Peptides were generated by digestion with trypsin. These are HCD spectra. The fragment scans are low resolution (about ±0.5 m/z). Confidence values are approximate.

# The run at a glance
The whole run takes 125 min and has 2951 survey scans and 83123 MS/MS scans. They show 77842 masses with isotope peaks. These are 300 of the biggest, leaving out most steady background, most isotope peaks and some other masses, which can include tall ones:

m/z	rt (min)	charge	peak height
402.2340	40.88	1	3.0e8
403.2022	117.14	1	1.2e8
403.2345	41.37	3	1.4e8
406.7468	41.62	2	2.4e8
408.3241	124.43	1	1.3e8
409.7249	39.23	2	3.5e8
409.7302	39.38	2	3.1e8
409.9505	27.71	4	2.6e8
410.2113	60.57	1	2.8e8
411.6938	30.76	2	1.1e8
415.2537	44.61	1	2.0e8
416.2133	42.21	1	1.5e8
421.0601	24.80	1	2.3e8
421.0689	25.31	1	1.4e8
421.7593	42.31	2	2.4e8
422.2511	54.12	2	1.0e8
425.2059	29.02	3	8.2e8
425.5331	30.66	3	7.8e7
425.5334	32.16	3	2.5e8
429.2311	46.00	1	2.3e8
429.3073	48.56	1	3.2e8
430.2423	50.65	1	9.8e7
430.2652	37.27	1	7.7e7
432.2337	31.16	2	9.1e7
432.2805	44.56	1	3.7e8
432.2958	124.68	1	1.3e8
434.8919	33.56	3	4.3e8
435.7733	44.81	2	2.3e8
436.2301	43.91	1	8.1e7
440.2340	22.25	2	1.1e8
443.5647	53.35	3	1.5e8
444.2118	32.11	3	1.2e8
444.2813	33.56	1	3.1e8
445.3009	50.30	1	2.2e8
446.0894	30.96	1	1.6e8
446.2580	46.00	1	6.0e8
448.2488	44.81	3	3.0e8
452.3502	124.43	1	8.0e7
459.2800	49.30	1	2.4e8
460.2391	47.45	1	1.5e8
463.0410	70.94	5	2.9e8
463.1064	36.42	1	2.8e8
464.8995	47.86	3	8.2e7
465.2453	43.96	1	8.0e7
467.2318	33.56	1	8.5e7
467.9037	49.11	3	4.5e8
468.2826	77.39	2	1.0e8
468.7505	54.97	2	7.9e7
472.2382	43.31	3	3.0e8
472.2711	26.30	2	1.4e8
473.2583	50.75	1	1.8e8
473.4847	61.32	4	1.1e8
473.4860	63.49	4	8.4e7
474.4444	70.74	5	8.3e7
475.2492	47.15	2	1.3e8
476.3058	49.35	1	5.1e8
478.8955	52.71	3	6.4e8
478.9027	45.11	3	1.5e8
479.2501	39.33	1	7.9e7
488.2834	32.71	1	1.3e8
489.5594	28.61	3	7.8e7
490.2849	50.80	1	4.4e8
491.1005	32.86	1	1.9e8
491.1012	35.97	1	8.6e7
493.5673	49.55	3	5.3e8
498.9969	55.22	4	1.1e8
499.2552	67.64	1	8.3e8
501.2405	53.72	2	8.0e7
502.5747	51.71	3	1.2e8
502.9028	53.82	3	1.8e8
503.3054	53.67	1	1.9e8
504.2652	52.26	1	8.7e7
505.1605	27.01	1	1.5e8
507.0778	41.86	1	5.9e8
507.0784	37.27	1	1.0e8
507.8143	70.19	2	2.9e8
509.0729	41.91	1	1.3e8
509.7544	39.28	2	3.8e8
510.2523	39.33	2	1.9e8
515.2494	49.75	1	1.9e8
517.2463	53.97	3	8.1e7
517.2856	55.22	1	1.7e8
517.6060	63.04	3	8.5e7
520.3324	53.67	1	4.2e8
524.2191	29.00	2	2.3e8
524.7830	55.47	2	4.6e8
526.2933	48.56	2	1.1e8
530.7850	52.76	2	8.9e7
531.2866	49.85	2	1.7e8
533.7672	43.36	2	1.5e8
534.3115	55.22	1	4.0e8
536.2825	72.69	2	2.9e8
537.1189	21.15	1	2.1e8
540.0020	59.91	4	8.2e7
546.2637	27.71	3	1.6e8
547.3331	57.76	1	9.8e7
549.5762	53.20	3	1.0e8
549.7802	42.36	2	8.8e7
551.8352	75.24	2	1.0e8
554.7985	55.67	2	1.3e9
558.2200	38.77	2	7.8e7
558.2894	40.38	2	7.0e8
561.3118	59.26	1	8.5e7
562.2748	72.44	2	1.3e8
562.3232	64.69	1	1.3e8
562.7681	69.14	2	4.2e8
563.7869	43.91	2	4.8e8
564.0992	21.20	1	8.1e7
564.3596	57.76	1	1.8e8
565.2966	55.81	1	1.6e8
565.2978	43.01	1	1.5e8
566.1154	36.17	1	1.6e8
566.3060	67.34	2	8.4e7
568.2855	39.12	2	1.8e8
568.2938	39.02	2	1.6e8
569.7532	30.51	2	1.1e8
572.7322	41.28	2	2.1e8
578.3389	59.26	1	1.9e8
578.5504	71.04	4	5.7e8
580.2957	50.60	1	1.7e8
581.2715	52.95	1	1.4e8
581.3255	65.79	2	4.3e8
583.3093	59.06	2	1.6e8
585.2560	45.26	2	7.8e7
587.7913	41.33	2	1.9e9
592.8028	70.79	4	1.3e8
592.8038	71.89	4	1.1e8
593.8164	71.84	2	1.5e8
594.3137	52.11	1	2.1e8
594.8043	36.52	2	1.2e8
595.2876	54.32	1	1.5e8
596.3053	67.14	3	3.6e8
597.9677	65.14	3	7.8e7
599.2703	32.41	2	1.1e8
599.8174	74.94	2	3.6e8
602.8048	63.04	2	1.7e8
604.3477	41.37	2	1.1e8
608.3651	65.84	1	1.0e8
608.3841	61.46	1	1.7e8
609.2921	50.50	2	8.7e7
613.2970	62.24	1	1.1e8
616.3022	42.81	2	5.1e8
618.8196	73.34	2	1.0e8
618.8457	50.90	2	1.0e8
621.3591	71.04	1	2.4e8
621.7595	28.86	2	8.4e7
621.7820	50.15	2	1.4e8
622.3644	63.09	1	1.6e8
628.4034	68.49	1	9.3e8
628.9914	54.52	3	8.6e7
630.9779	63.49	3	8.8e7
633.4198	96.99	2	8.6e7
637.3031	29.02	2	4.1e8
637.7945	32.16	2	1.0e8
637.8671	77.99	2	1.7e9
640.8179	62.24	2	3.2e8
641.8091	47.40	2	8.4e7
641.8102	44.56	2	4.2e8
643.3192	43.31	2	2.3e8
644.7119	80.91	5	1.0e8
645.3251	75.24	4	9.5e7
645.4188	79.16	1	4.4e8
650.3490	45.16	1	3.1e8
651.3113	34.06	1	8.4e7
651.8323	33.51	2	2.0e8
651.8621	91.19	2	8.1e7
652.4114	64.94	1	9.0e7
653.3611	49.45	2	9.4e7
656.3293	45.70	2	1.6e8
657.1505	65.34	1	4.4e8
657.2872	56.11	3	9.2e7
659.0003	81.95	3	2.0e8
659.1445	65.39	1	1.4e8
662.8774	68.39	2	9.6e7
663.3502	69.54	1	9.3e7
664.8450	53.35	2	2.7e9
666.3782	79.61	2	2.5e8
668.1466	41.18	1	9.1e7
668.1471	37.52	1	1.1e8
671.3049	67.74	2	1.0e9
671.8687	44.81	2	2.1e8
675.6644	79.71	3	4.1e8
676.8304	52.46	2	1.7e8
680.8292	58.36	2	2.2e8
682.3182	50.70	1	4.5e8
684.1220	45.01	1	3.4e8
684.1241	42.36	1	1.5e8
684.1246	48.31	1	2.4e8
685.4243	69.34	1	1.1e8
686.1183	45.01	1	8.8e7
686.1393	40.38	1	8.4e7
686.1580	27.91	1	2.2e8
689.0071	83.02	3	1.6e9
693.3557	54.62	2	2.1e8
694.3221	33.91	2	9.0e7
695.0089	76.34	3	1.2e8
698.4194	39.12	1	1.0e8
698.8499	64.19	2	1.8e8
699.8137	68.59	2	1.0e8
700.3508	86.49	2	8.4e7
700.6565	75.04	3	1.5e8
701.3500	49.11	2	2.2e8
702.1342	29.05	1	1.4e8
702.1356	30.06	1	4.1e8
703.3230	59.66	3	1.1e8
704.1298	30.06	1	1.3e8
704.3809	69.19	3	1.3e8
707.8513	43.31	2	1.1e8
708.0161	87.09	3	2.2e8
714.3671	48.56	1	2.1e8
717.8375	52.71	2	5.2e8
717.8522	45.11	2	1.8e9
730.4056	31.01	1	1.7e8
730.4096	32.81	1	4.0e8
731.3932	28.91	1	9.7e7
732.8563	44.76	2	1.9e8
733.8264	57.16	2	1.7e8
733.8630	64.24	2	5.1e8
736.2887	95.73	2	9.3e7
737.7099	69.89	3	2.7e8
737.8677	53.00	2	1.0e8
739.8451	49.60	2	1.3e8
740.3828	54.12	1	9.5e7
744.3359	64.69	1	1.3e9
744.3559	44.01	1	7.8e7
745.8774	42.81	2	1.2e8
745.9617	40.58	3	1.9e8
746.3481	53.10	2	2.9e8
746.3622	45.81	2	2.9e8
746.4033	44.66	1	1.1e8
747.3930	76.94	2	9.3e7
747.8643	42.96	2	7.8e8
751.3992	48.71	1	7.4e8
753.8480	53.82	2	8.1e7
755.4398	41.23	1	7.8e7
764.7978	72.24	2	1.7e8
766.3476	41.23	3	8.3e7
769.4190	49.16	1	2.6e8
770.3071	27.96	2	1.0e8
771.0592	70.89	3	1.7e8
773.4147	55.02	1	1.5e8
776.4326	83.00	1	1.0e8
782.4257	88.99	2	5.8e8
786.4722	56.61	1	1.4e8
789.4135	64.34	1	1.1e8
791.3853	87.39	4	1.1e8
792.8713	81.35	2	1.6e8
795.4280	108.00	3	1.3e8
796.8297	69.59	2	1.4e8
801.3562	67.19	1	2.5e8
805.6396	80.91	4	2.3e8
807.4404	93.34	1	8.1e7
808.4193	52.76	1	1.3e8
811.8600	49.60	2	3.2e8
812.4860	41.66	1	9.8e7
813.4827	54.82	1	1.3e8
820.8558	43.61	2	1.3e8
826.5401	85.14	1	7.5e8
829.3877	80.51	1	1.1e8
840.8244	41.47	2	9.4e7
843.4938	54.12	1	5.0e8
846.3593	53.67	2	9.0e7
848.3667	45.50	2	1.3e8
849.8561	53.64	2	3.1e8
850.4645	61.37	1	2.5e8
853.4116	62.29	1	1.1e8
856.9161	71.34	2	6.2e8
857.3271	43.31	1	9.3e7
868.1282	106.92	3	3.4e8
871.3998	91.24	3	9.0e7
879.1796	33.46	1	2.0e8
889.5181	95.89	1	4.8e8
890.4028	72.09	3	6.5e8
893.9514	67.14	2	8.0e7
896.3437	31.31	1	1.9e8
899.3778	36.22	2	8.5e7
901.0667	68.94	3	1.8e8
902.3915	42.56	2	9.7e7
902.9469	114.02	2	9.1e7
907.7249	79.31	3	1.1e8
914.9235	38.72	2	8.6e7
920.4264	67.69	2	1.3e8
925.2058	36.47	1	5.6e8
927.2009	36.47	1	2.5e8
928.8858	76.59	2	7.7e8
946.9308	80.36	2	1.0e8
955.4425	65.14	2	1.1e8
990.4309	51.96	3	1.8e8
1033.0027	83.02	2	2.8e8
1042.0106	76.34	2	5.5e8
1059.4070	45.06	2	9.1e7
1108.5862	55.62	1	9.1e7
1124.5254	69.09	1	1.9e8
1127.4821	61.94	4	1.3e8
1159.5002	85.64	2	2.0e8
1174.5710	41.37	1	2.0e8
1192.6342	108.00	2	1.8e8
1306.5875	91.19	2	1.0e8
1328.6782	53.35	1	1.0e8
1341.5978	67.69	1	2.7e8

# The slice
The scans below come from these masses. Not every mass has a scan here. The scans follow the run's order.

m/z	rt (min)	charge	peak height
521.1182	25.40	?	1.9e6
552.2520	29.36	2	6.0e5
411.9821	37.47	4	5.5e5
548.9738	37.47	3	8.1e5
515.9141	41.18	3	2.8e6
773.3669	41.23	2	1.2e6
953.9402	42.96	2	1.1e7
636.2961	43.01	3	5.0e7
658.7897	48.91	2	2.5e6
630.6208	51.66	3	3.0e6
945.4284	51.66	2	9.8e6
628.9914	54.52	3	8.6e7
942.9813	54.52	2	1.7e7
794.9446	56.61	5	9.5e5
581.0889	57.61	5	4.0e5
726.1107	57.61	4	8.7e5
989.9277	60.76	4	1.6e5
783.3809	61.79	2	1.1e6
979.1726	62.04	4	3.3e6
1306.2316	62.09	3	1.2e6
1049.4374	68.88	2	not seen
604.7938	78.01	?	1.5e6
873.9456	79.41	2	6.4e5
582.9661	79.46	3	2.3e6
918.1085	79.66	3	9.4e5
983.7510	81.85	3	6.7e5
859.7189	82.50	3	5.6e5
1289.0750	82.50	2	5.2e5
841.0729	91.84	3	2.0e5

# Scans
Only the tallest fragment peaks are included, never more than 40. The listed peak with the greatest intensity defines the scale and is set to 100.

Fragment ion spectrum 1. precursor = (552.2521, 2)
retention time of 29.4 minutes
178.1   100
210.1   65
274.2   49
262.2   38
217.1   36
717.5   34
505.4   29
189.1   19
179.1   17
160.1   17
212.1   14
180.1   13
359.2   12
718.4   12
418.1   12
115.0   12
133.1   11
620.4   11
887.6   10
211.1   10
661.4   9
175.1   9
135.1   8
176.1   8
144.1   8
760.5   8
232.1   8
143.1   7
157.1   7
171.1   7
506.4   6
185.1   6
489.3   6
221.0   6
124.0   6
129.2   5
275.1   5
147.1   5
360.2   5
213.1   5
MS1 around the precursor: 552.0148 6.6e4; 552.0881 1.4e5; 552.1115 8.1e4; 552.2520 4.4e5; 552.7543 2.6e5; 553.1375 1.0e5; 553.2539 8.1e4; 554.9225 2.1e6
Call: SEGLPDGADSR
Confidence: 99%
Marked peaks: {"175.1": "y1", "262.2": "y2", "505.4": "y5", "620.4": "y6", "717.5": "y7", "887.6": "y9", "217.1": "b2", "274.2": "b3", "157.1": "y1-18", "189.1": "a2", "506.4": "y5 13C", "718.4": "y7 13C"}

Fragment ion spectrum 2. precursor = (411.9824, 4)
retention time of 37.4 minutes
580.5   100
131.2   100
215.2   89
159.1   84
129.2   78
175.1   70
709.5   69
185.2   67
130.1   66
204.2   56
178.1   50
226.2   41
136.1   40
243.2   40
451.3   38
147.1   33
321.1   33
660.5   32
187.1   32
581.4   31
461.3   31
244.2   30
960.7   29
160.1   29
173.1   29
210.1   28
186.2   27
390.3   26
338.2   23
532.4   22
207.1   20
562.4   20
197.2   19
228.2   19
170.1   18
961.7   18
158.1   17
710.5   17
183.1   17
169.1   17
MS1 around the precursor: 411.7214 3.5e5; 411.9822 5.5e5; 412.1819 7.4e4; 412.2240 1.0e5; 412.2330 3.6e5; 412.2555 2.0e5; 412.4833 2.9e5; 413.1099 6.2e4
Call: VLSAADKSNVKAAWGK
Confidence: 90%
Marked peaks: {"147.1": "y1", "204.2": "y2", "390.3": "y3", "461.3": "y4", "532.4": "y5", "660.5": "y6", "960.7": "y9", "321.1": "y9^3", "129.2": "y1-18", "185.2": "a2", "159.1": "immonium W", "961.7": "y9 13C"}

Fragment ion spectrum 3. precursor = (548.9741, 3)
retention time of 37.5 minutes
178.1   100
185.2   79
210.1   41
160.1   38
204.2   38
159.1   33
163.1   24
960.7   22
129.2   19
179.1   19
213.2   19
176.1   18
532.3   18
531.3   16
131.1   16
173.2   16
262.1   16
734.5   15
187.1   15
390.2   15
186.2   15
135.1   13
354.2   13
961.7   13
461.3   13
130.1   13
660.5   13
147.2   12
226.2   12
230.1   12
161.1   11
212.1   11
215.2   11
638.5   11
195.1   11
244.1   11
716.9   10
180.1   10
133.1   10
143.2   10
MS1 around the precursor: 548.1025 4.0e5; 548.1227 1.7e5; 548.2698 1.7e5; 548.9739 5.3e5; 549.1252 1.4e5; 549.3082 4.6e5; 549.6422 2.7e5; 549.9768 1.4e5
The same neutral mass as scan 2, in a different charge state and at about the same time. Shared peaks include that scan's y1, y2, y3, y4, y5 and y6.
Call: VLSAADKSNVKAAWGK
Confidence: 99%
Marked peaks: {"147.2": "y1", "204.2": "y2", "390.2": "y3", "461.3": "y4", "532.3": "y5", "660.5": "y6", "716.9": "y14^2", "213.2": "b2", "129.2": "y1-18", "187.1": "y2-17", "185.2": "a2", "159.1": "immonium W"}

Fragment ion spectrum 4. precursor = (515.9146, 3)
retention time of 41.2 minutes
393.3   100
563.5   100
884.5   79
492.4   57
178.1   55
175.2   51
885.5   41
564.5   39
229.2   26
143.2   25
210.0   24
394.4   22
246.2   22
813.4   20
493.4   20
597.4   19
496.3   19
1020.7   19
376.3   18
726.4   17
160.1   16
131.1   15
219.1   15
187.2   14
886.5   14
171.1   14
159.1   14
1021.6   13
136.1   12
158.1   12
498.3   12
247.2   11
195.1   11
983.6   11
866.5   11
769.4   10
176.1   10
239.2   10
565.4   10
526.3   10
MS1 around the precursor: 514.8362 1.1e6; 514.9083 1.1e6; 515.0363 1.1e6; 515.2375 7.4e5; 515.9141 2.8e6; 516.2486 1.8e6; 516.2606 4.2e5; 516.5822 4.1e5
Call: ASETHGGEDVAVFAR
Confidence: 99%
Marked peaks: {"175.2": "y1", "246.2": "y2", "393.3": "y3", "492.4": "y4", "563.5": "y5", "1020.7": "y10", "159.1": "b2", "526.3": "b5", "769.4": "b8", "884.5": "b9", "983.6": "b10", "158.1": "y1-17", "229.2": "y2-17", "866.5": "b9-18", "131.1": "a2", "498.3": "a5", "376.3": "b8-18^2 or y3-17", "394.4": "y3 13C", "493.4": "y4 13C", "564.5": "y5 13C", "885.5": "b9 13C", "1021.6": "y10 13C"}

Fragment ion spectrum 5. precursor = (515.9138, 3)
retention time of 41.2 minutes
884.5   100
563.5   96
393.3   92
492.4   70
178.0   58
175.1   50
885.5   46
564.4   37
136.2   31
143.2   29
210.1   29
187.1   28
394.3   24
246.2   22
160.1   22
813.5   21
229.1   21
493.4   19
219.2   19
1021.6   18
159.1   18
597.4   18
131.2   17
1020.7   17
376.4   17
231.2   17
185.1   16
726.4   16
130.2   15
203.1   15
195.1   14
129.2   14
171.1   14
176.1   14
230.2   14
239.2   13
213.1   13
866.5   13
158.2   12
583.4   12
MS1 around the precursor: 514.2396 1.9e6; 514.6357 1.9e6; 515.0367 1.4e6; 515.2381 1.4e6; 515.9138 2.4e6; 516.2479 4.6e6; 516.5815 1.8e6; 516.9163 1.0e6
The same precursor as scan 4 and at about the same time. Shared peaks include that scan's b2, b9, y1, y2, y3, y4, y5 and y10.
Call: ASETHGGEDVAVFAR
Confidence: 99%
Marked peaks: {"175.1": "y1", "246.2": "y2", "393.3": "y3", "492.4": "y4", "563.5": "y5", "1020.7": "y10", "159.1": "b2", "583.4": "b6", "884.5": "b9", "158.2": "y1-17", "229.1": "y2-17", "866.5": "b9-18", "131.2": "a2", "376.4": "b8-18^2 or y3-17", "394.3": "y3 13C", "493.4": "y4 13C", "564.4": "y5 13C", "885.5": "b9 13C"}

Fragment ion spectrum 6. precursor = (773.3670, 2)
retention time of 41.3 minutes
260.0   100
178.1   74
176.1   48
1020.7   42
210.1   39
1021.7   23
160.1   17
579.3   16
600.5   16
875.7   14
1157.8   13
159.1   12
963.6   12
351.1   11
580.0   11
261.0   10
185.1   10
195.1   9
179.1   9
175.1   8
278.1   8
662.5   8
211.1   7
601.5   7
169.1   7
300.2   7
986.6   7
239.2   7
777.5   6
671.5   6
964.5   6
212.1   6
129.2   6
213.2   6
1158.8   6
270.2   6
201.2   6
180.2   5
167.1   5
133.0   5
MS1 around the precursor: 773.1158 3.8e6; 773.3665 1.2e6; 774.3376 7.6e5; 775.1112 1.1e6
Same neutral mass as scan 5, at another charge and at about the same time. Shared peaks include scan 5's b2, y1 and y10.
Call: ASETHGGEDVAVFAR
Confidence: 99%
Marked peaks: {"175.1": "y1", "662.5": "y6", "777.5": "y7", "963.6": "y9", "1020.7": "y10", "1157.8": "y11", "579.3": "y11^2", "159.1": "b2", "270.2": "b3-18", "260.0": "a3", "964.5": "y9 13C", "1021.7": "y10 13C", "1158.8": "y11 13C"}

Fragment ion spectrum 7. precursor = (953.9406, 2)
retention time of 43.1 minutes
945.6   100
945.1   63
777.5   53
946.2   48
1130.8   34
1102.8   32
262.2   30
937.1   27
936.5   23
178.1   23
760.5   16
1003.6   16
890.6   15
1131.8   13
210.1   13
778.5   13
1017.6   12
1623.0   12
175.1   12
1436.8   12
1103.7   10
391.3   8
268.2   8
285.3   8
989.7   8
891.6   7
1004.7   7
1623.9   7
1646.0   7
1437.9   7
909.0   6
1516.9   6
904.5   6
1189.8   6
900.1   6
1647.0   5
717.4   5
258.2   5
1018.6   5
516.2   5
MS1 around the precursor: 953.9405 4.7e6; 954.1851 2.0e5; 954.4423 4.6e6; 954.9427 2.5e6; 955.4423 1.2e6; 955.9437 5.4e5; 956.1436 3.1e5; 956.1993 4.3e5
Call: QRGESC(+57.02)SVLLPC(+57.02)EESR
Confidence: 99%
Marked peaks: {"175.1": "y1", "262.2": "y2", "391.3": "y3", "777.5": "y6", "890.6": "y7", "1003.6": "y8", "1102.8": "y9", "1189.8": "y10", "1436.8": "y12", "1623.0": "y14", "285.3": "b2", "904.5": "b8", "1017.6": "b9", "1130.8": "b10", "1516.9": "b13", "1646.0": "b14", "760.5": "y6-17", "268.2": "b2-17", "989.7": "a9", "945.1": "parent-18^2", "778.5": "y6 13C", "891.6": "y7 13C", "1004.7": "y8 13C", "1018.6": "b9 13C", "1103.7": "y9 13C", "1131.8": "b10 13C", "1437.9": "y12 13C", "1623.9": "y14 13C", "1647.0": "b14 13C"}

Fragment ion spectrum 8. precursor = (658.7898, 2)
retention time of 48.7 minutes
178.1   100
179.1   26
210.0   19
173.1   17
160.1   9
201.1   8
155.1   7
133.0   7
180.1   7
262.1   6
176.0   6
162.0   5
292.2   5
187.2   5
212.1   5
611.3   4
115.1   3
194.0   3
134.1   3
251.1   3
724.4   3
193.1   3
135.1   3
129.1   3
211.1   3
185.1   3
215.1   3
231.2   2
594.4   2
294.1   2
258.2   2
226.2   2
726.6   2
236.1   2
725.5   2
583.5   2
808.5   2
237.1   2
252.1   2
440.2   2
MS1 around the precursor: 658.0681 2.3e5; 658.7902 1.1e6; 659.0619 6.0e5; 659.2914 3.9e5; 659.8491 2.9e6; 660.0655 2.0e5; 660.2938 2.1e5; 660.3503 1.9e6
Call: AEGNGNMHITLC(+57.02)
Confidence: 55%
Marked peaks: {"292.2": "y2", "201.1": "b2", "258.2": "b3", "173.1": "a2"}

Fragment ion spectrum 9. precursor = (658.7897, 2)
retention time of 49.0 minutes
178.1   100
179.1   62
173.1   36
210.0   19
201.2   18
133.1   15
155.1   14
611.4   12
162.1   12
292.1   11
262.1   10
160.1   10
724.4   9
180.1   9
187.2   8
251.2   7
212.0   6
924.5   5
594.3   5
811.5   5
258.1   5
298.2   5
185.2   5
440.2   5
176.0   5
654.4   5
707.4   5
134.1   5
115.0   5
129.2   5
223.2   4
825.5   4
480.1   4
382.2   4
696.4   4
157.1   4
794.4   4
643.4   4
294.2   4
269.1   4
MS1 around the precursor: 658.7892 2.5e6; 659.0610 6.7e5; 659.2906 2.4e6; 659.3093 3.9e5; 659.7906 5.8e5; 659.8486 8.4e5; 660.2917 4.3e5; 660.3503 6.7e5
Call: AEGNGNMHITLC(+57.02)
Confidence: 99%
Marked peaks: {"292.1": "y2", "643.4": "y5", "201.2": "b2", "258.1": "b3", "811.5": "b8", "924.5": "b9", "162.1": "y1-17", "794.4": "b8-17", "173.1": "a2"}

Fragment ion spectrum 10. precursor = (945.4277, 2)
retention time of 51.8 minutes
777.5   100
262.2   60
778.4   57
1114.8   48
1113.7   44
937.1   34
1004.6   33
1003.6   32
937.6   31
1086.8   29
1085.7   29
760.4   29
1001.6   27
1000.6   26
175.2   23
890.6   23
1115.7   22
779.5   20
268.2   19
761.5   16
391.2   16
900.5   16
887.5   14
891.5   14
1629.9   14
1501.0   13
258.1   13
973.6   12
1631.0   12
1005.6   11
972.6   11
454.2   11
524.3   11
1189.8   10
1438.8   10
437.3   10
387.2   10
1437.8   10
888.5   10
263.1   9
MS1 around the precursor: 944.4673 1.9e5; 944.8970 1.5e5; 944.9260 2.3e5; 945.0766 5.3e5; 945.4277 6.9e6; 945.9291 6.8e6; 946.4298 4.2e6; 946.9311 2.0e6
Relative to scan 7, this peptide measures about 17.03 Da lighter. Recurring here: scan 7's y1, y2, y3, y6, y7, y8 and y10. Shifted by that mass: that scan's b2 to 268.2, b8 to 887.5, b9 to 1000.6, b10 to 1113.7.
Call: (-17.03)-QRGESC(+57.02)SVLLPC(+57.02)EESR
Confidence: 99%
Marked peaks: {"175.2": "y1", "262.2": "y2", "391.2": "y3", "777.5": "y6", "890.6": "y7", "1003.6": "y8", "1189.8": "y10", "268.2": "b2", "454.2": "b4", "887.5": "b8", "1000.6": "b9", "1113.7": "b10", "437.3": "b4-17", "524.3": "b5-17", "972.6": "a9", "760.4": "a7 or y6-17", "1085.7": "y9-17 or a10", "778.4": "y6 13C", "888.5": "b8 13C", "891.5": "y7 13C"}

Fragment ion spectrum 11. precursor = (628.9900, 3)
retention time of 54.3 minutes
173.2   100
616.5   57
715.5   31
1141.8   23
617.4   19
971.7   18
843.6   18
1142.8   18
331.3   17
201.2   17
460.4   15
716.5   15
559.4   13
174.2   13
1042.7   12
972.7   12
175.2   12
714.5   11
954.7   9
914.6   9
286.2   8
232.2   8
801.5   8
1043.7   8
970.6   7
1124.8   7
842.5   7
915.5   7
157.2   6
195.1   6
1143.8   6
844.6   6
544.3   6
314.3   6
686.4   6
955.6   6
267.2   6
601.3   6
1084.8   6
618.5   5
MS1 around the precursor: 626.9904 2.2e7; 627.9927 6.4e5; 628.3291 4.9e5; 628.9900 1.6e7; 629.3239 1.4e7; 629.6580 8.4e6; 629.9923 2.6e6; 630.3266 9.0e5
Call: SIYNEHGIQQVGVEVGR
Confidence: 99%
Marked peaks: {"232.2": "y2", "331.3": "y3", "460.4": "y4", "559.4": "y5", "616.5": "y6", "715.5": "y7", "843.6": "y8", "971.7": "y9", "1084.8": "y10", "1141.8": "y11", "201.2": "b2", "801.5": "b7", "914.6": "b8", "1042.7": "b9", "314.3": "y3-17", "954.7": "y9-17", "1124.8": "y11-17", "173.2": "a2", "617.4": "y6 13C", "716.5": "y7 13C", "844.6": "y8 13C", "915.5": "b8 13C", "955.6": "y9-17 13C", "972.7": "y9 13C", "1043.7": "b9 13C", "1142.8": "y11 13C"}

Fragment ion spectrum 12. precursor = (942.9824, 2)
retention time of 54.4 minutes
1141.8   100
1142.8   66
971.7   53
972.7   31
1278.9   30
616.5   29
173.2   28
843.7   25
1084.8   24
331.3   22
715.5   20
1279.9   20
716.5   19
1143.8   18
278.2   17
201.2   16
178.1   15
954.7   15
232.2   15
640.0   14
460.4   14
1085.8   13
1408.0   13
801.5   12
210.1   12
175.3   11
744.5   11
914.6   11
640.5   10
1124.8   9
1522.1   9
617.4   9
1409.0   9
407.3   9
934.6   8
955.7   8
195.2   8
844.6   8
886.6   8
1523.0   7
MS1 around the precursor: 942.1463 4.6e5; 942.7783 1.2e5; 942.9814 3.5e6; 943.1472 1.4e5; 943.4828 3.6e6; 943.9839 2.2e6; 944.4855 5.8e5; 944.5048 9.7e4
The same neutral mass as scan 11, in a different charge state and at about the same time. Shared peaks include scan 11's y2, y3, y6, y7, y8, y9, y10 and y11.
Call: SIYNEHGIQQVGVEVGR
Confidence: 99%
Marked peaks: {"175.3": "y1", "232.2": "y2", "331.3": "y3", "616.5": "y6", "715.5": "y7", "843.7": "y8", "971.7": "y9", "1084.8": "y10", "1141.8": "y11", "1278.9": "y12", "640.0": "y12^2", "1408.0": "y13", "1522.1": "y14", "201.2": "b2", "744.5": "b6", "801.5": "b7", "914.6": "b8", "954.7": "y9-17", "1124.8": "y11-17", "173.2": "a2", "886.6": "a8", "460.4": "y4 or b4-18", "617.4": "y6 13C", "844.6": "y8 13C", "955.7": "y9-17 13C", "972.7": "y9 13C", "1085.8": "y10 13C", "1142.8": "y11 13C", "1279.9": "y12 13C", "1409.0": "y13 13C", "1523.0": "y14 13C"}

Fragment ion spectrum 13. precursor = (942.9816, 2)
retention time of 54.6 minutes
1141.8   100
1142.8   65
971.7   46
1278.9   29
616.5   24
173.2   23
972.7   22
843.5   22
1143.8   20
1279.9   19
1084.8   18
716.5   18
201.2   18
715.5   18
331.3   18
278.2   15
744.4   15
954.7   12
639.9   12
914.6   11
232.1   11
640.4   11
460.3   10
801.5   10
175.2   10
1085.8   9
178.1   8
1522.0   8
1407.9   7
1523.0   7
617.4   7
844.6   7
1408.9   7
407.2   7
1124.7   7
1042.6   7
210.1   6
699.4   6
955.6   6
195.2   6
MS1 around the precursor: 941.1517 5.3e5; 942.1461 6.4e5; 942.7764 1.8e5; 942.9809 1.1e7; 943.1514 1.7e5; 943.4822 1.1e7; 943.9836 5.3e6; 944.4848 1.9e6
The same neutral mass as scan 11, at another charge and at about the same time. Shared peaks include scan 11's y2, y3, y6, y7, y8, y9, y10 and y11.
Call: SIYNEHGIQQVGVEVGR
Confidence: 99%
Marked peaks: {"175.2": "y1", "232.1": "y2", "331.3": "y3", "616.5": "y6", "715.5": "y7", "843.5": "y8", "971.7": "y9", "1084.8": "y10", "1141.8": "y11", "1278.9": "y12", "639.9": "y12^2", "1522.0": "y14", "201.2": "b2", "744.4": "b6", "801.5": "b7", "914.6": "b8", "1042.6": "b9", "954.7": "y9-17", "1124.7": "y11-17", "173.2": "a2", "716.5": "a6", "460.3": "y4 or b4-18", "617.4": "y6 13C", "844.6": "y8 13C", "955.6": "y9-17 13C", "972.7": "y9 13C", "1085.8": "y10 13C", "1142.8": "y11 13C", "1279.9": "y12 13C", "1523.0": "y14 13C"}

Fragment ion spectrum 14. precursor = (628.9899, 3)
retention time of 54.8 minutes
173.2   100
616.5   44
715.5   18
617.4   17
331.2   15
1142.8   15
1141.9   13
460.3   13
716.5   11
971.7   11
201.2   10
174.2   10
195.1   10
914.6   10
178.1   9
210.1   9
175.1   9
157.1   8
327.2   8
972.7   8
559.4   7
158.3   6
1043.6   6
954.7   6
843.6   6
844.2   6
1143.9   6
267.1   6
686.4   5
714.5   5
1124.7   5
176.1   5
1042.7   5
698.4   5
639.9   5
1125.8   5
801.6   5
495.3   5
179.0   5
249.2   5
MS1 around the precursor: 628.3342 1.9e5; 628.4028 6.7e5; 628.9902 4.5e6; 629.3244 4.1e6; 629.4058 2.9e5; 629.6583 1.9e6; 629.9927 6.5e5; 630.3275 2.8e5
Same precursor as scan 11. Shared peaks include scan 11's y3, y4, y5, y6, y7, y8, y9 and y11.
Call: SIYNEHGIQQVGVEVGR
Confidence: 99%
Marked peaks: {"331.2": "y3", "460.3": "y4", "559.4": "y5", "616.5": "y6", "715.5": "y7", "843.6": "y8", "971.7": "y9", "1141.9": "y11", "639.9": "y12^2", "201.2": "b2", "801.6": "b7", "914.6": "b8", "1042.7": "b9", "157.1": "y1-18", "698.4": "y7-17", "954.7": "y9-17", "1124.7": "y11-17", "173.2": "a2", "617.4": "y6 13C", "972.7": "y9 13C"}

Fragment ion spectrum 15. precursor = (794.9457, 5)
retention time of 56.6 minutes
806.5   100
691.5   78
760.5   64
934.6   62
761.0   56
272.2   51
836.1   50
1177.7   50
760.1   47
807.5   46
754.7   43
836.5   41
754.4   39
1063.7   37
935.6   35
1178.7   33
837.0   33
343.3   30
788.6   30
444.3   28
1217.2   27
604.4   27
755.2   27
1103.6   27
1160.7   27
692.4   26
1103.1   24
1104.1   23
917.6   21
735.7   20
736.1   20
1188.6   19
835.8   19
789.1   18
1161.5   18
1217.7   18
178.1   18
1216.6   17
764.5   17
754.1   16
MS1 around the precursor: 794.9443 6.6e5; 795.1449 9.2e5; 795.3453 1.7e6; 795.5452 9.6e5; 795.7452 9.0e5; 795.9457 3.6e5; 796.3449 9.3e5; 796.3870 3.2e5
Call: MVQEQC(+57.02)C(+57.02)H(+57.02)NQLEELHC(+57.02)ATGINLANEQDSC(+57.02)TAPR
Confidence: 15%
Other candidates: MVQEQC(+57.02)C(+57.02)HNQLEELH(+57.02)C(+57.02)ATGINLANEQDSC(+57.02)TAPR - 5%; (+57.02)-MVQEQC(+57.02)C(+57.02)HNQLEELHC(+57.02)ATGINLANEQDSC(+57.02)TAPR - 5%
Marked peaks (top candidate): {"272.2": "y2", "343.3": "y3", "444.3": "y4", "604.4": "y5", "691.5": "y6", "806.5": "y7", "934.6": "y8", "1063.7": "y9", "1177.7": "y10", "917.6": "y8-17", "1160.7": "y10-17", "1216.6": "a9", "692.4": "y6 13C", "807.5": "y7 13C", "935.6": "y8 13C", "1161.5": "y10-17 13C", "1178.7": "y10 13C"}

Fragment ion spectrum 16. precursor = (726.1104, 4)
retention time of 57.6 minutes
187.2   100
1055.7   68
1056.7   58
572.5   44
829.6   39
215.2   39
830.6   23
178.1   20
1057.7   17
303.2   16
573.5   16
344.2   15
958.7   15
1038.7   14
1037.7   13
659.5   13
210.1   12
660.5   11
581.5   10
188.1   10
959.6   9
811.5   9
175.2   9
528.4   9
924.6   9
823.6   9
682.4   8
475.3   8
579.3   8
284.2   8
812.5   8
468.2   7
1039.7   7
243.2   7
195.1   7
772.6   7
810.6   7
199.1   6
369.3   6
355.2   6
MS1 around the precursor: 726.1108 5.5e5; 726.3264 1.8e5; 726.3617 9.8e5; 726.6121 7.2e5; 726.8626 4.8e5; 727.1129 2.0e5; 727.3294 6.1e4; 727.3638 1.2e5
Call: TLELGHC(+57.02)IIHAENDDKPEGLSPSVNR
Confidence: 99%
Marked peaks: {"175.2": "y1", "475.3": "y4", "572.5": "y5", "659.5": "y6", "772.6": "y7", "829.6": "y8", "958.7": "y9", "1055.7": "y10", "528.4": "y10^2", "215.2": "b2", "811.5": "b7", "924.6": "b8", "1038.7": "y10-17", "187.2": "a2", "573.5": "y5 13C", "830.6": "y8 13C", "959.6": "y9 13C", "1039.7": "y10-17 13C"}

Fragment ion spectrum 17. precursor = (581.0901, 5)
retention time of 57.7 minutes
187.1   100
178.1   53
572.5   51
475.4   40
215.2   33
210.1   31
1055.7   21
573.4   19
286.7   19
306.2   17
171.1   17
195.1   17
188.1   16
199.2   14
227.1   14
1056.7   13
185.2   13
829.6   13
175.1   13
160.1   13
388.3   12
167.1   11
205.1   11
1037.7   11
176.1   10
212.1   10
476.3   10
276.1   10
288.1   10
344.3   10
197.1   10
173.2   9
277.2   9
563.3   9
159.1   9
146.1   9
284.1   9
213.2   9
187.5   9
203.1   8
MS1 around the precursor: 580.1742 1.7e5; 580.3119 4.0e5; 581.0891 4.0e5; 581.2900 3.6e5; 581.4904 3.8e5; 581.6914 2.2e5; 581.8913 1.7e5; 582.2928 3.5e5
The same neutral mass as scan 16, in a different charge state and at about the same time. The peaks in common include scan 16's b2, y1, y4, y5, y8 and y10.
Call: TLELGHC(+57.02)IIHAENDDKPEGLSPSVNR
Confidence: 90%
Marked peaks: {"175.1": "y1", "388.3": "y3", "475.4": "y4", "572.5": "y5", "286.7": "y5^2", "829.6": "y8", "1055.7": "y10", "215.2": "b2", "344.3": "b3", "187.1": "a2", "476.3": "y4 13C", "573.4": "y5 13C", "1056.7": "y10 13C"}

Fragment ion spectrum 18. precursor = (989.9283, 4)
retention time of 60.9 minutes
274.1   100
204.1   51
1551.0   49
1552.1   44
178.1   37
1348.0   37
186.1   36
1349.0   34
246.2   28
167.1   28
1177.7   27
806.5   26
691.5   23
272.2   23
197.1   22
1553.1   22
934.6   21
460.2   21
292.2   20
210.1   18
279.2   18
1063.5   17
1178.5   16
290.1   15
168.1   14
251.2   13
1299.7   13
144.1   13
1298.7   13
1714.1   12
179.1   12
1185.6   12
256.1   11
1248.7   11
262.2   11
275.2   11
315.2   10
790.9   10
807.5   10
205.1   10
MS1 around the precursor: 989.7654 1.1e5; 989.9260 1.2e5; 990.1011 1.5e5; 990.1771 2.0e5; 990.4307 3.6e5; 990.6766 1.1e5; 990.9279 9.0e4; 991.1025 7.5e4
Call: (+43.01)-MVQEQC(+57.02)C(+57.02)HNQLEELHC(+57.02)ATGINLANEQDSC(+57.02)TAPR
Confidence: 35%
Marked peaks: {"272.2": "y2", "691.5": "y6", "806.5": "y7", "934.6": "y8", "1063.5": "y9", "1177.7": "y10", "1248.7": "y11", "1714.1": "y29^2", "274.1": "b2", "1298.7": "b21^2", "246.2": "a2", "807.5": "y7 13C", "1178.5": "y10 13C"}

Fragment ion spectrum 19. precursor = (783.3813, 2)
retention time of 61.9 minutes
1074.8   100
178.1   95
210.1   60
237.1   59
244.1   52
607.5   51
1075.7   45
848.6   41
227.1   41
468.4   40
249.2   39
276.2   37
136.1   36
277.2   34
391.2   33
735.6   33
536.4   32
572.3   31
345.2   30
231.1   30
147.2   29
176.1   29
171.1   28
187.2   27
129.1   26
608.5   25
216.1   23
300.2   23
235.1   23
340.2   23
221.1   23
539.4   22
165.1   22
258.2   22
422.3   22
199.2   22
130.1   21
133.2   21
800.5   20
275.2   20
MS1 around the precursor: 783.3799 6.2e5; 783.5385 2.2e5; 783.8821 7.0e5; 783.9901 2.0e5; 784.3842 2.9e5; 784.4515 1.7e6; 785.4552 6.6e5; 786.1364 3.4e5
Call: GGEFTPELQANFQK
Confidence: 99%
Marked peaks: {"147.2": "y1", "275.2": "y2", "422.3": "y3", "536.4": "y4", "607.5": "y5", "735.6": "y6", "848.6": "y7", "1074.8": "y9", "244.1": "b3", "391.2": "b4", "129.1": "y1-18", "258.2": "y2-17", "216.1": "a3", "608.5": "y5 13C", "1075.7": "y9 13C"}

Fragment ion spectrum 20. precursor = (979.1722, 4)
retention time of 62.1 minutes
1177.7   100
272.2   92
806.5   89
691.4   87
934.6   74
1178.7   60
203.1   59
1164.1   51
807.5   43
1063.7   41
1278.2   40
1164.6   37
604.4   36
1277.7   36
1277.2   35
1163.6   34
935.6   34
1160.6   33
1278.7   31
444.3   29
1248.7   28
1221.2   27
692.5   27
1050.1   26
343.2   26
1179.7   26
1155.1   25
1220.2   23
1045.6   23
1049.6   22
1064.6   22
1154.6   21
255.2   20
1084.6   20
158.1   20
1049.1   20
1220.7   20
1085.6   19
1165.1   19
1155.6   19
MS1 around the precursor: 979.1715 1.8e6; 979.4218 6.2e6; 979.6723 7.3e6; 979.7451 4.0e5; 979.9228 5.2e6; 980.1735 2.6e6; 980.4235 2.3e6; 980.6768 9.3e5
Call: MVQEQC(+57.02)C(+57.02)HNQLEELHC(+57.02)ATGINLANEQDSC(+57.02)TAPR
Confidence: 99%
Marked peaks: {"272.2": "y2", "343.2": "y3", "444.3": "y4", "604.4": "y5", "691.4": "y6", "806.5": "y7", "934.6": "y8", "1063.7": "y9", "1177.7": "y10", "1248.7": "y11", "1084.6": "b17^2", "1163.6": "b19^2", "1220.2": "b20^2", "1277.2": "b21^2", "158.1": "y1-17", "255.2": "y2-17", "1154.6": "b19-18^2", "203.1": "a2", "1045.6": "y9-18 or a8", "1049.1": "b16^2 or y19-18^2", "692.5": "y6 13C", "807.5": "y7 13C", "935.6": "y8 13C", "1064.6": "y9 13C", "1178.7": "y10 13C"}

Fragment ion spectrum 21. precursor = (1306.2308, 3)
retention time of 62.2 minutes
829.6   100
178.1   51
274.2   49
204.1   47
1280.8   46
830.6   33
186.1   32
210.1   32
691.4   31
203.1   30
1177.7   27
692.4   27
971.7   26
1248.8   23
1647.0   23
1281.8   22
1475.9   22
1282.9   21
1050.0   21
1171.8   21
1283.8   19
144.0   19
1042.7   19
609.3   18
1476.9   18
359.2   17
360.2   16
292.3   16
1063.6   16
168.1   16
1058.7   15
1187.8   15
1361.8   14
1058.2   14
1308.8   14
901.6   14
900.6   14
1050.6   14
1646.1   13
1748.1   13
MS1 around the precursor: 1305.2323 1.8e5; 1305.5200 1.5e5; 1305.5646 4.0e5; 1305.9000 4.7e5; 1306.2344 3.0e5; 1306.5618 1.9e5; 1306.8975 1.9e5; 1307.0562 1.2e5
Call: MVQEQC(+57.02)C(+57.02)HNQLEELHC(+57.02)ATGINLANEQDSC(+57.02)TAPR selected as M+3
Confidence: 40%
Other candidates: MVQEQC(+57.02)C(+57.02)HNQLEELHC(+57.02)ATGIN(+0.98)LANEQDSC(+57.02)TAPR selected as M+2 - 35%; MVQEQC(+57.02)C(+57.02)HN(+0.98)QLEELHC(+57.02)ATGINLANEQDSC(+57.02)TAPR selected as M+2 - 5%
Marked peaks (top candidate): {"691.4": "y6", "1063.6": "y9", "1177.7": "y10", "1248.8": "y11", "1361.8": "y12", "1475.9": "y13", "1646.1": "y15", "1058.2": "y19^2", "829.6": "y22^3", "359.2": "b3", "1187.8": "b9", "1647.0": "b28-18^2", "203.1": "a2", "900.6": "b14^2 or y17-18^2", "1476.9": "y13 13C"}

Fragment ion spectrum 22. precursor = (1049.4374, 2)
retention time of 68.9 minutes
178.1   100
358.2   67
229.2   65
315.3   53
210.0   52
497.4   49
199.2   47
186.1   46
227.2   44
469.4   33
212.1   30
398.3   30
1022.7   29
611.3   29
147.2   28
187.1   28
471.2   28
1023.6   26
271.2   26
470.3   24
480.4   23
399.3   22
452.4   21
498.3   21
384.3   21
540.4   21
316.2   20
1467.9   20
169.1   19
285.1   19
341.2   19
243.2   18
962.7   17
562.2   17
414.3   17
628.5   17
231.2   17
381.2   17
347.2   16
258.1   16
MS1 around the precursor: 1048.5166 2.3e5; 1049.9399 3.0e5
Call: (+43.01)-GQELC(+57.02)ADYSENTFTEYK
Confidence: 30%
Marked peaks: {"147.2": "y1", "540.4": "y4", "1467.9": "y12", "229.2": "b2", "358.2": "b3", "471.2": "b4", "212.1": "b2-17", "341.2": "b3-17"}

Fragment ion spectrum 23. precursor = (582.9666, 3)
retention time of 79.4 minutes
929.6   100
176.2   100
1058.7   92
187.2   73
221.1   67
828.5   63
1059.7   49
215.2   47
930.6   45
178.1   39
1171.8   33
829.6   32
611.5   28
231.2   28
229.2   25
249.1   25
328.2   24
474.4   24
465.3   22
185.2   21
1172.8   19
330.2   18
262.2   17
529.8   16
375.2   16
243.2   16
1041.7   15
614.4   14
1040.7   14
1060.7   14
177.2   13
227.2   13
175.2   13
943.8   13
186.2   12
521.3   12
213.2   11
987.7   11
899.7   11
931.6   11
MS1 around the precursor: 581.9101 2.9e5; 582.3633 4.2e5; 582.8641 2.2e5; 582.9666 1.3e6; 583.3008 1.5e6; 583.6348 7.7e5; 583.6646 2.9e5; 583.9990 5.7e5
Call: FTLDVLETGC(+57.02)HVLSR
Confidence: 99%
Marked peaks: {"175.2": "y1", "262.2": "y2", "375.2": "y3", "474.4": "y4", "611.5": "y5", "828.5": "y7", "929.6": "y8", "465.3": "y8^2", "1058.7": "y9", "529.8": "y9^2", "1171.8": "y10", "249.1": "b2", "231.2": "b2-18", "221.1": "a2", "829.6": "y7 13C", "930.6": "y8 13C", "1059.7": "y9 13C", "1172.8": "y10 13C"}

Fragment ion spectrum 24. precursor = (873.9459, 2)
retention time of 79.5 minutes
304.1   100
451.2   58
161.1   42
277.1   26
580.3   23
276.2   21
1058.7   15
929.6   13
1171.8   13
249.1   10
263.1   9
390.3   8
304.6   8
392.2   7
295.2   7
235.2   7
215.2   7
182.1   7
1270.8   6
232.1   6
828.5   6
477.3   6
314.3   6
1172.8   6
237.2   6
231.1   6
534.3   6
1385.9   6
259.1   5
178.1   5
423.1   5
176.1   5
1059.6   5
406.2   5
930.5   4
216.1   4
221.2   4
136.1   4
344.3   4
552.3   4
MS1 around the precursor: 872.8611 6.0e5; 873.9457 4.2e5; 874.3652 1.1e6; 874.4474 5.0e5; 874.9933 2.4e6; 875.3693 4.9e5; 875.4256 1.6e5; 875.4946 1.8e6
Same neutral mass as scan 23, in a different charge state and at about the same time. The peaks in common include scan 23's b2, y7, y8, y9 and y10.
Call: FTLDVLETGC(+57.02)HVLSR
Confidence: 90%
Marked peaks: {"828.5": "y7", "929.6": "y8", "1058.7": "y9", "1171.8": "y10", "1270.8": "y11", "1385.9": "y12", "249.1": "b2", "477.3": "b4", "344.3": "b3-18", "221.2": "a2", "930.5": "y8 13C", "1059.6": "y9 13C", "1172.8": "y10 13C"}

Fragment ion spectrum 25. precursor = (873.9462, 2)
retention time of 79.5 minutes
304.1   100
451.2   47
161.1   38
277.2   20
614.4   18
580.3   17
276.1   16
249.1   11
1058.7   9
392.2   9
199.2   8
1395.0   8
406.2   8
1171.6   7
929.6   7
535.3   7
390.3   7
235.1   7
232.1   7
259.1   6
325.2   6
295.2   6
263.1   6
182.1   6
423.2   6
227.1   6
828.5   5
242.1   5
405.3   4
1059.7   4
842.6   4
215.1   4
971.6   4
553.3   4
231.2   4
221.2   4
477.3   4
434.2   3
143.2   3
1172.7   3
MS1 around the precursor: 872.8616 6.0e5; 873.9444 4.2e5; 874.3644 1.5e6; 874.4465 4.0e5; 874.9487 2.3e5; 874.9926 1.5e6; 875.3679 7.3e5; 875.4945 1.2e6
Same neutral mass as scan 23, in a different charge state and at about the same time. The peaks in common include that scan's b2, y7, y8, y9 and y10.
Call: FTLDVLETGC(+57.02)HVLSR
Confidence: 90%
Marked peaks: {"828.5": "y7", "929.6": "y8", "1058.7": "y9", "1171.6": "y10", "249.1": "b2", "477.3": "b4", "231.2": "b2-18", "232.1": "b2-17", "221.2": "a2", "1059.7": "y9 13C", "1172.7": "y10 13C"}

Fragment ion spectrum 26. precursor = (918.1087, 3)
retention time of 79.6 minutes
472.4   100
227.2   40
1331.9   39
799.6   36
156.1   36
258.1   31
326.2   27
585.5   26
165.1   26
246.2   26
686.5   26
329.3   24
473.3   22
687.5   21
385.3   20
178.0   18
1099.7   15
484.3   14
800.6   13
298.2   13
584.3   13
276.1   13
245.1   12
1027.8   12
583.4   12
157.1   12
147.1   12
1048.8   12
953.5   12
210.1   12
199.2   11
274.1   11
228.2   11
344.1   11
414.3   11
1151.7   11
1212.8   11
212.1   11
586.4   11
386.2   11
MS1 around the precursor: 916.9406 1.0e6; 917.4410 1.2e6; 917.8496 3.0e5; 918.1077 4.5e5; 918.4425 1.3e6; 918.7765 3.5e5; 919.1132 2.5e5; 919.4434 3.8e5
Call: AADALSALHGDEQDSEDEVLTLPEVK
Confidence: 90%
Marked peaks: {"147.1": "y1", "246.2": "y2", "472.4": "y4", "585.5": "y5", "686.5": "y6", "799.6": "y7", "1027.8": "y9", "1212.8": "y22^2", "258.1": "b3", "329.3": "b4", "1151.7": "b12", "414.3": "a5", "473.3": "y4 13C", "586.4": "y5 13C", "800.6": "y7 13C"}

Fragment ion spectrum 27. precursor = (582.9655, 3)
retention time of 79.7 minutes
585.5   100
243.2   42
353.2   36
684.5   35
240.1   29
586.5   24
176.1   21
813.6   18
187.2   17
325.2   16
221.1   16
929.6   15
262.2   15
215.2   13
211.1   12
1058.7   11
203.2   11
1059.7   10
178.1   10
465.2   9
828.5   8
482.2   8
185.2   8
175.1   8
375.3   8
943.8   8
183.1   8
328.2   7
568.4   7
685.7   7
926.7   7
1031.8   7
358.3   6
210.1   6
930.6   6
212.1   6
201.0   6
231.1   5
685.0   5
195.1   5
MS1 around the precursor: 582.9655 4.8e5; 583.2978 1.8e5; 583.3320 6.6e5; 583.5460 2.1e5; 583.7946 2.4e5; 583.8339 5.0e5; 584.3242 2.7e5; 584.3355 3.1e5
The same neutral mass as scan 24, at another charge and at about the same time. The peaks in common include scan 24's y7, y8 and y9.
Call: FTLDVLETGC(+57.02)HVLSR
Confidence: 99%
Marked peaks: {"175.1": "y1", "262.2": "y2", "375.3": "y3", "828.5": "y7", "929.6": "y8", "465.2": "y8^2", "1058.7": "y9", "358.3": "y3-17", "684.5": "y12-18^2", "231.1": "b2-18", "221.1": "a2", "930.6": "y8 13C"}

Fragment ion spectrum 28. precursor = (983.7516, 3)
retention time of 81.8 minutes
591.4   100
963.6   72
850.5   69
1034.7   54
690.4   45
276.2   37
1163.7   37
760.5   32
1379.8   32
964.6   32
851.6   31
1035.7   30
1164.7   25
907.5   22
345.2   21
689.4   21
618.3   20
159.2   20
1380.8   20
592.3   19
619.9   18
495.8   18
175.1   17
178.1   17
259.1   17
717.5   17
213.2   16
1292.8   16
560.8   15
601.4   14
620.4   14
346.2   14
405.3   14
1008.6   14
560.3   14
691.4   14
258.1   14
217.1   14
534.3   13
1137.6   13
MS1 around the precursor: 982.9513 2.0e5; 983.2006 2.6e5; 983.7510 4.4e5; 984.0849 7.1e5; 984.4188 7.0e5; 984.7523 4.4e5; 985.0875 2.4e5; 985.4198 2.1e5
Call: C(+57.02)PSC(+57.02)IAAFTETC(+57.02)TASEEALC(+57.02)VGEETR
Confidence: 99%
Marked peaks: {"175.1": "y1", "276.2": "y2", "405.3": "y3", "534.3": "y4", "591.4": "y5", "690.4": "y6", "850.5": "y7", "963.6": "y8", "1034.7": "y9", "1163.7": "y10", "1292.8": "y11", "1379.8": "y12", "258.1": "b2", "345.2": "b3", "618.3": "b5", "689.4": "b6", "760.5": "b7", "907.5": "b8", "1008.6": "b9", "1137.6": "b10", "619.9": "b11^2", "592.3": "y5 13C", "691.4": "y6 13C", "851.6": "y7 13C", "964.6": "y8 13C", "1035.7": "y9 13C", "1164.7": "y10 13C", "1380.8": "y12 13C"}

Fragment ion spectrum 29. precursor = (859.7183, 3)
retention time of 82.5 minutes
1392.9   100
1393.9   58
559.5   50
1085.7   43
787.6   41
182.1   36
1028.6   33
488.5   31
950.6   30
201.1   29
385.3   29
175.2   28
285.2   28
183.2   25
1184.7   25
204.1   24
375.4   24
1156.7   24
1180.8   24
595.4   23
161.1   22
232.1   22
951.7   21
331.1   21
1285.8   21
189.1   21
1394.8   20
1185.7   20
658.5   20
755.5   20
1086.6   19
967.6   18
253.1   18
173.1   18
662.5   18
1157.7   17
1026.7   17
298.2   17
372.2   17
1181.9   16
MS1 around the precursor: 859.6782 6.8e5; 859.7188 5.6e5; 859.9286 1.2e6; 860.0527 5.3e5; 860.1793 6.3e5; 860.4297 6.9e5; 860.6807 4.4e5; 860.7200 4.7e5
Call: DLRPIC(+57.02)GTDGVTYTNDC(+57.02)LLC(+57.02)AY
Confidence: 90%
Marked peaks: {"182.1": "y1", "253.1": "y2", "385.3": "b3", "595.4": "b5", "298.2": "b5^2", "755.5": "b6", "1085.7": "b10", "1184.7": "b11", "1285.8": "b12", "1026.7": "b18^2", "1028.6": "y8 or b9", "1086.6": "b10 13C", "1185.7": "b11 13C"}

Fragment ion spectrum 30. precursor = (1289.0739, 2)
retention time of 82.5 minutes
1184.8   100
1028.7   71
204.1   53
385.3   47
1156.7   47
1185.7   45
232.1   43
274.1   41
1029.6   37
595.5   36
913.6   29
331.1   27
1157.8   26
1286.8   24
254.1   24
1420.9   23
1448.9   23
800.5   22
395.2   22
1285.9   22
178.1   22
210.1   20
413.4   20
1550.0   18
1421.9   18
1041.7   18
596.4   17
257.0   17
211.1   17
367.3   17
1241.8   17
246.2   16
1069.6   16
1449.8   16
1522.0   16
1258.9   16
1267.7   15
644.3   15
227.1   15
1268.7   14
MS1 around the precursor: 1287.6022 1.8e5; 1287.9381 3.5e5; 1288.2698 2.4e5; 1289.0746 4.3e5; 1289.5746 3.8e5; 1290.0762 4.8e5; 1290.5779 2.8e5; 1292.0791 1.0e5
Same neutral mass as scan 29, in a different charge state and at about the same time. The peaks in common include scan 29's b3, b5, b11 and b12.
Call: DLRPIC(+57.02)GTDGVTYTNDC(+57.02)LLC(+57.02)AY
Confidence: 90%
Marked peaks: {"413.4": "y3", "385.3": "b3", "595.5": "b5", "913.6": "b8", "1184.8": "b11", "1285.9": "b12", "1448.9": "b13", "367.3": "b3-18", "1267.7": "b12-18", "1156.7": "a11", "1420.9": "a13", "1028.7": "y8 or b9", "1550.0": "b14 or y13", "596.4": "b5 13C", "1185.7": "b11 13C", "1268.7": "b12-18 13C", "1449.8": "b13 13C"}

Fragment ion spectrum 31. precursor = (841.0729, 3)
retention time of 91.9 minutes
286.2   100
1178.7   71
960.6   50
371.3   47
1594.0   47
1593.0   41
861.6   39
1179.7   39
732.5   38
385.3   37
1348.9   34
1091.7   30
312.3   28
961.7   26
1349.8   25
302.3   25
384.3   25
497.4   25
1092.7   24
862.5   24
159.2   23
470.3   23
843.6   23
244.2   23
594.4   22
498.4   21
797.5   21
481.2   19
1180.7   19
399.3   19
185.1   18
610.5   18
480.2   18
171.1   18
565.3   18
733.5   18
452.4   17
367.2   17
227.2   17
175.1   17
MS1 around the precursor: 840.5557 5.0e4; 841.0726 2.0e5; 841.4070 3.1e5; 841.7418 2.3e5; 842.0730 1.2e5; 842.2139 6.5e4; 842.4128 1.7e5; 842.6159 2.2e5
Call: IGDLVSTDQPFGLSMVESGFEHR
Confidence: 99%
Marked peaks: {"175.1": "y1", "312.3": "y2", "732.5": "y6", "861.6": "y7", "960.6": "y8", "481.2": "y8^2", "1091.7": "y9", "1178.7": "y10", "1348.9": "y12", "1593.0": "y14", "171.1": "b2", "286.2": "b3", "399.3": "b4", "843.6": "y7-18", "733.5": "y6 13C", "862.5": "y7 13C", "961.7": "y8 13C", "1092.7": "y9 13C", "1179.7": "y10 13C", "1349.8": "y12 13C", "1594.0": "y14 13C"}

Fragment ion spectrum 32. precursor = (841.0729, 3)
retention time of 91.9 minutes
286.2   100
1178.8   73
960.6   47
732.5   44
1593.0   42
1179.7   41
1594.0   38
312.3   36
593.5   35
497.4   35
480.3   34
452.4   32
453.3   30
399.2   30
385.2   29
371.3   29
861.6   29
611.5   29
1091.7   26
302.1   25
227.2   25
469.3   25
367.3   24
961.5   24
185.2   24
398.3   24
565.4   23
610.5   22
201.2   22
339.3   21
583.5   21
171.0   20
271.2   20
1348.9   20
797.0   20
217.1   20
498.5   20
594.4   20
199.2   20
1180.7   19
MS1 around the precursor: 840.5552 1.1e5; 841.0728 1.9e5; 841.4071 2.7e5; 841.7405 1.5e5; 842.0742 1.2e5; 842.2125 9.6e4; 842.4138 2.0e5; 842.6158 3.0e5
The same precursor as scan 31 and at about the same time. The peaks in common include scan 31's y2, y6, y7, y8, y9, y10, y12 and y14.
Call: IGDLVSTDQPFGLSMVESGFEHR
Confidence: 99%
Marked peaks: {"312.3": "y2", "732.5": "y6", "861.6": "y7", "960.6": "y8", "1091.7": "y9", "1178.8": "y10", "1348.9": "y12", "1593.0": "y14", "797.0": "y14^2", "171.0": "b2", "286.2": "b3", "399.2": "b4", "480.3": "b5-18", "371.3": "a4", "961.5": "y8 13C", "1179.7": "y10 13C", "1594.0": "y14 13C"}

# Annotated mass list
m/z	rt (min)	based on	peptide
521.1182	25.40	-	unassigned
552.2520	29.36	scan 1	SEGLPDGADSR
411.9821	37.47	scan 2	VLSAADKSNVKAAWGK
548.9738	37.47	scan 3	VLSAADKSNVKAAWGK
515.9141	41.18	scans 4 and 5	ASETHGGEDVAVFAR
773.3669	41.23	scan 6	ASETHGGEDVAVFAR
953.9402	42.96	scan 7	QRGESC(+57.02)SVLLPC(+57.02)EESR
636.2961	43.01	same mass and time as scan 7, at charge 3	QRGESC(+57.02)SVLLPC(+57.02)EESR
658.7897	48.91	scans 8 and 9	AEGNGNMHITLC(+57.02)
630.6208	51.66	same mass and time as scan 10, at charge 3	(-17.03)-QRGESC(+57.02)SVLLPC(+57.02)EESR
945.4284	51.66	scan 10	(-17.03)-QRGESC(+57.02)SVLLPC(+57.02)EESR
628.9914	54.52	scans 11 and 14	SIYNEHGIQQVGVEVGR
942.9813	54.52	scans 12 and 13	SIYNEHGIQQVGVEVGR
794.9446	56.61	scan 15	MVQEQC(+57.02)C(+57.02)H(+57.02)NQLEELHC(+57.02)ATGINLANEQDSC(+57.02)TAPR (only a guess)
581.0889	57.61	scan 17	TLELGHC(+57.02)IIHAENDDKPEGLSPSVNR
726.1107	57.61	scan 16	TLELGHC(+57.02)IIHAENDDKPEGLSPSVNR
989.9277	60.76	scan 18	(+43.01)-MVQEQC(+57.02)C(+57.02)HNQLEELHC(+57.02)ATGINLANEQDSC(+57.02)TAPR (only a guess)
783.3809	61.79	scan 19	GGEFTPELQANFQK
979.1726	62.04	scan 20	MVQEQC(+57.02)C(+57.02)HNQLEELHC(+57.02)ATGINLANEQDSC(+57.02)TAPR
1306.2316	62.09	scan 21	MVQEQC(+57.02)C(+57.02)HNQLEELHC(+57.02)ATGINLANEQDSC(+57.02)TAPR selected as M+3 (only a guess)
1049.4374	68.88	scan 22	(+43.01)-GQELC(+57.02)ADYSENTFTEYK (only a guess)
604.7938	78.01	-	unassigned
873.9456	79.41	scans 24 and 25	FTLDVLETGC(+57.02)HVLSR
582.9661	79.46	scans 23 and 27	FTLDVLETGC(+57.02)HVLSR
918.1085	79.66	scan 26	AADALSALHGDEQDSEDEVLTLPEVK
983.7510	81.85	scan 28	C(+57.02)PSC(+57.02)IAAFTETC(+57.02)TASEEALC(+57.02)VGEETR
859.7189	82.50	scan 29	DLRPIC(+57.02)GTDGVTYTNDC(+57.02)LLC(+57.02)AY
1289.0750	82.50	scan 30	DLRPIC(+57.02)GTDGVTYTNDC(+57.02)LLC(+57.02)AY
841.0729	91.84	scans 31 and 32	IGDLVSTDQPFGLSMVESGFEHR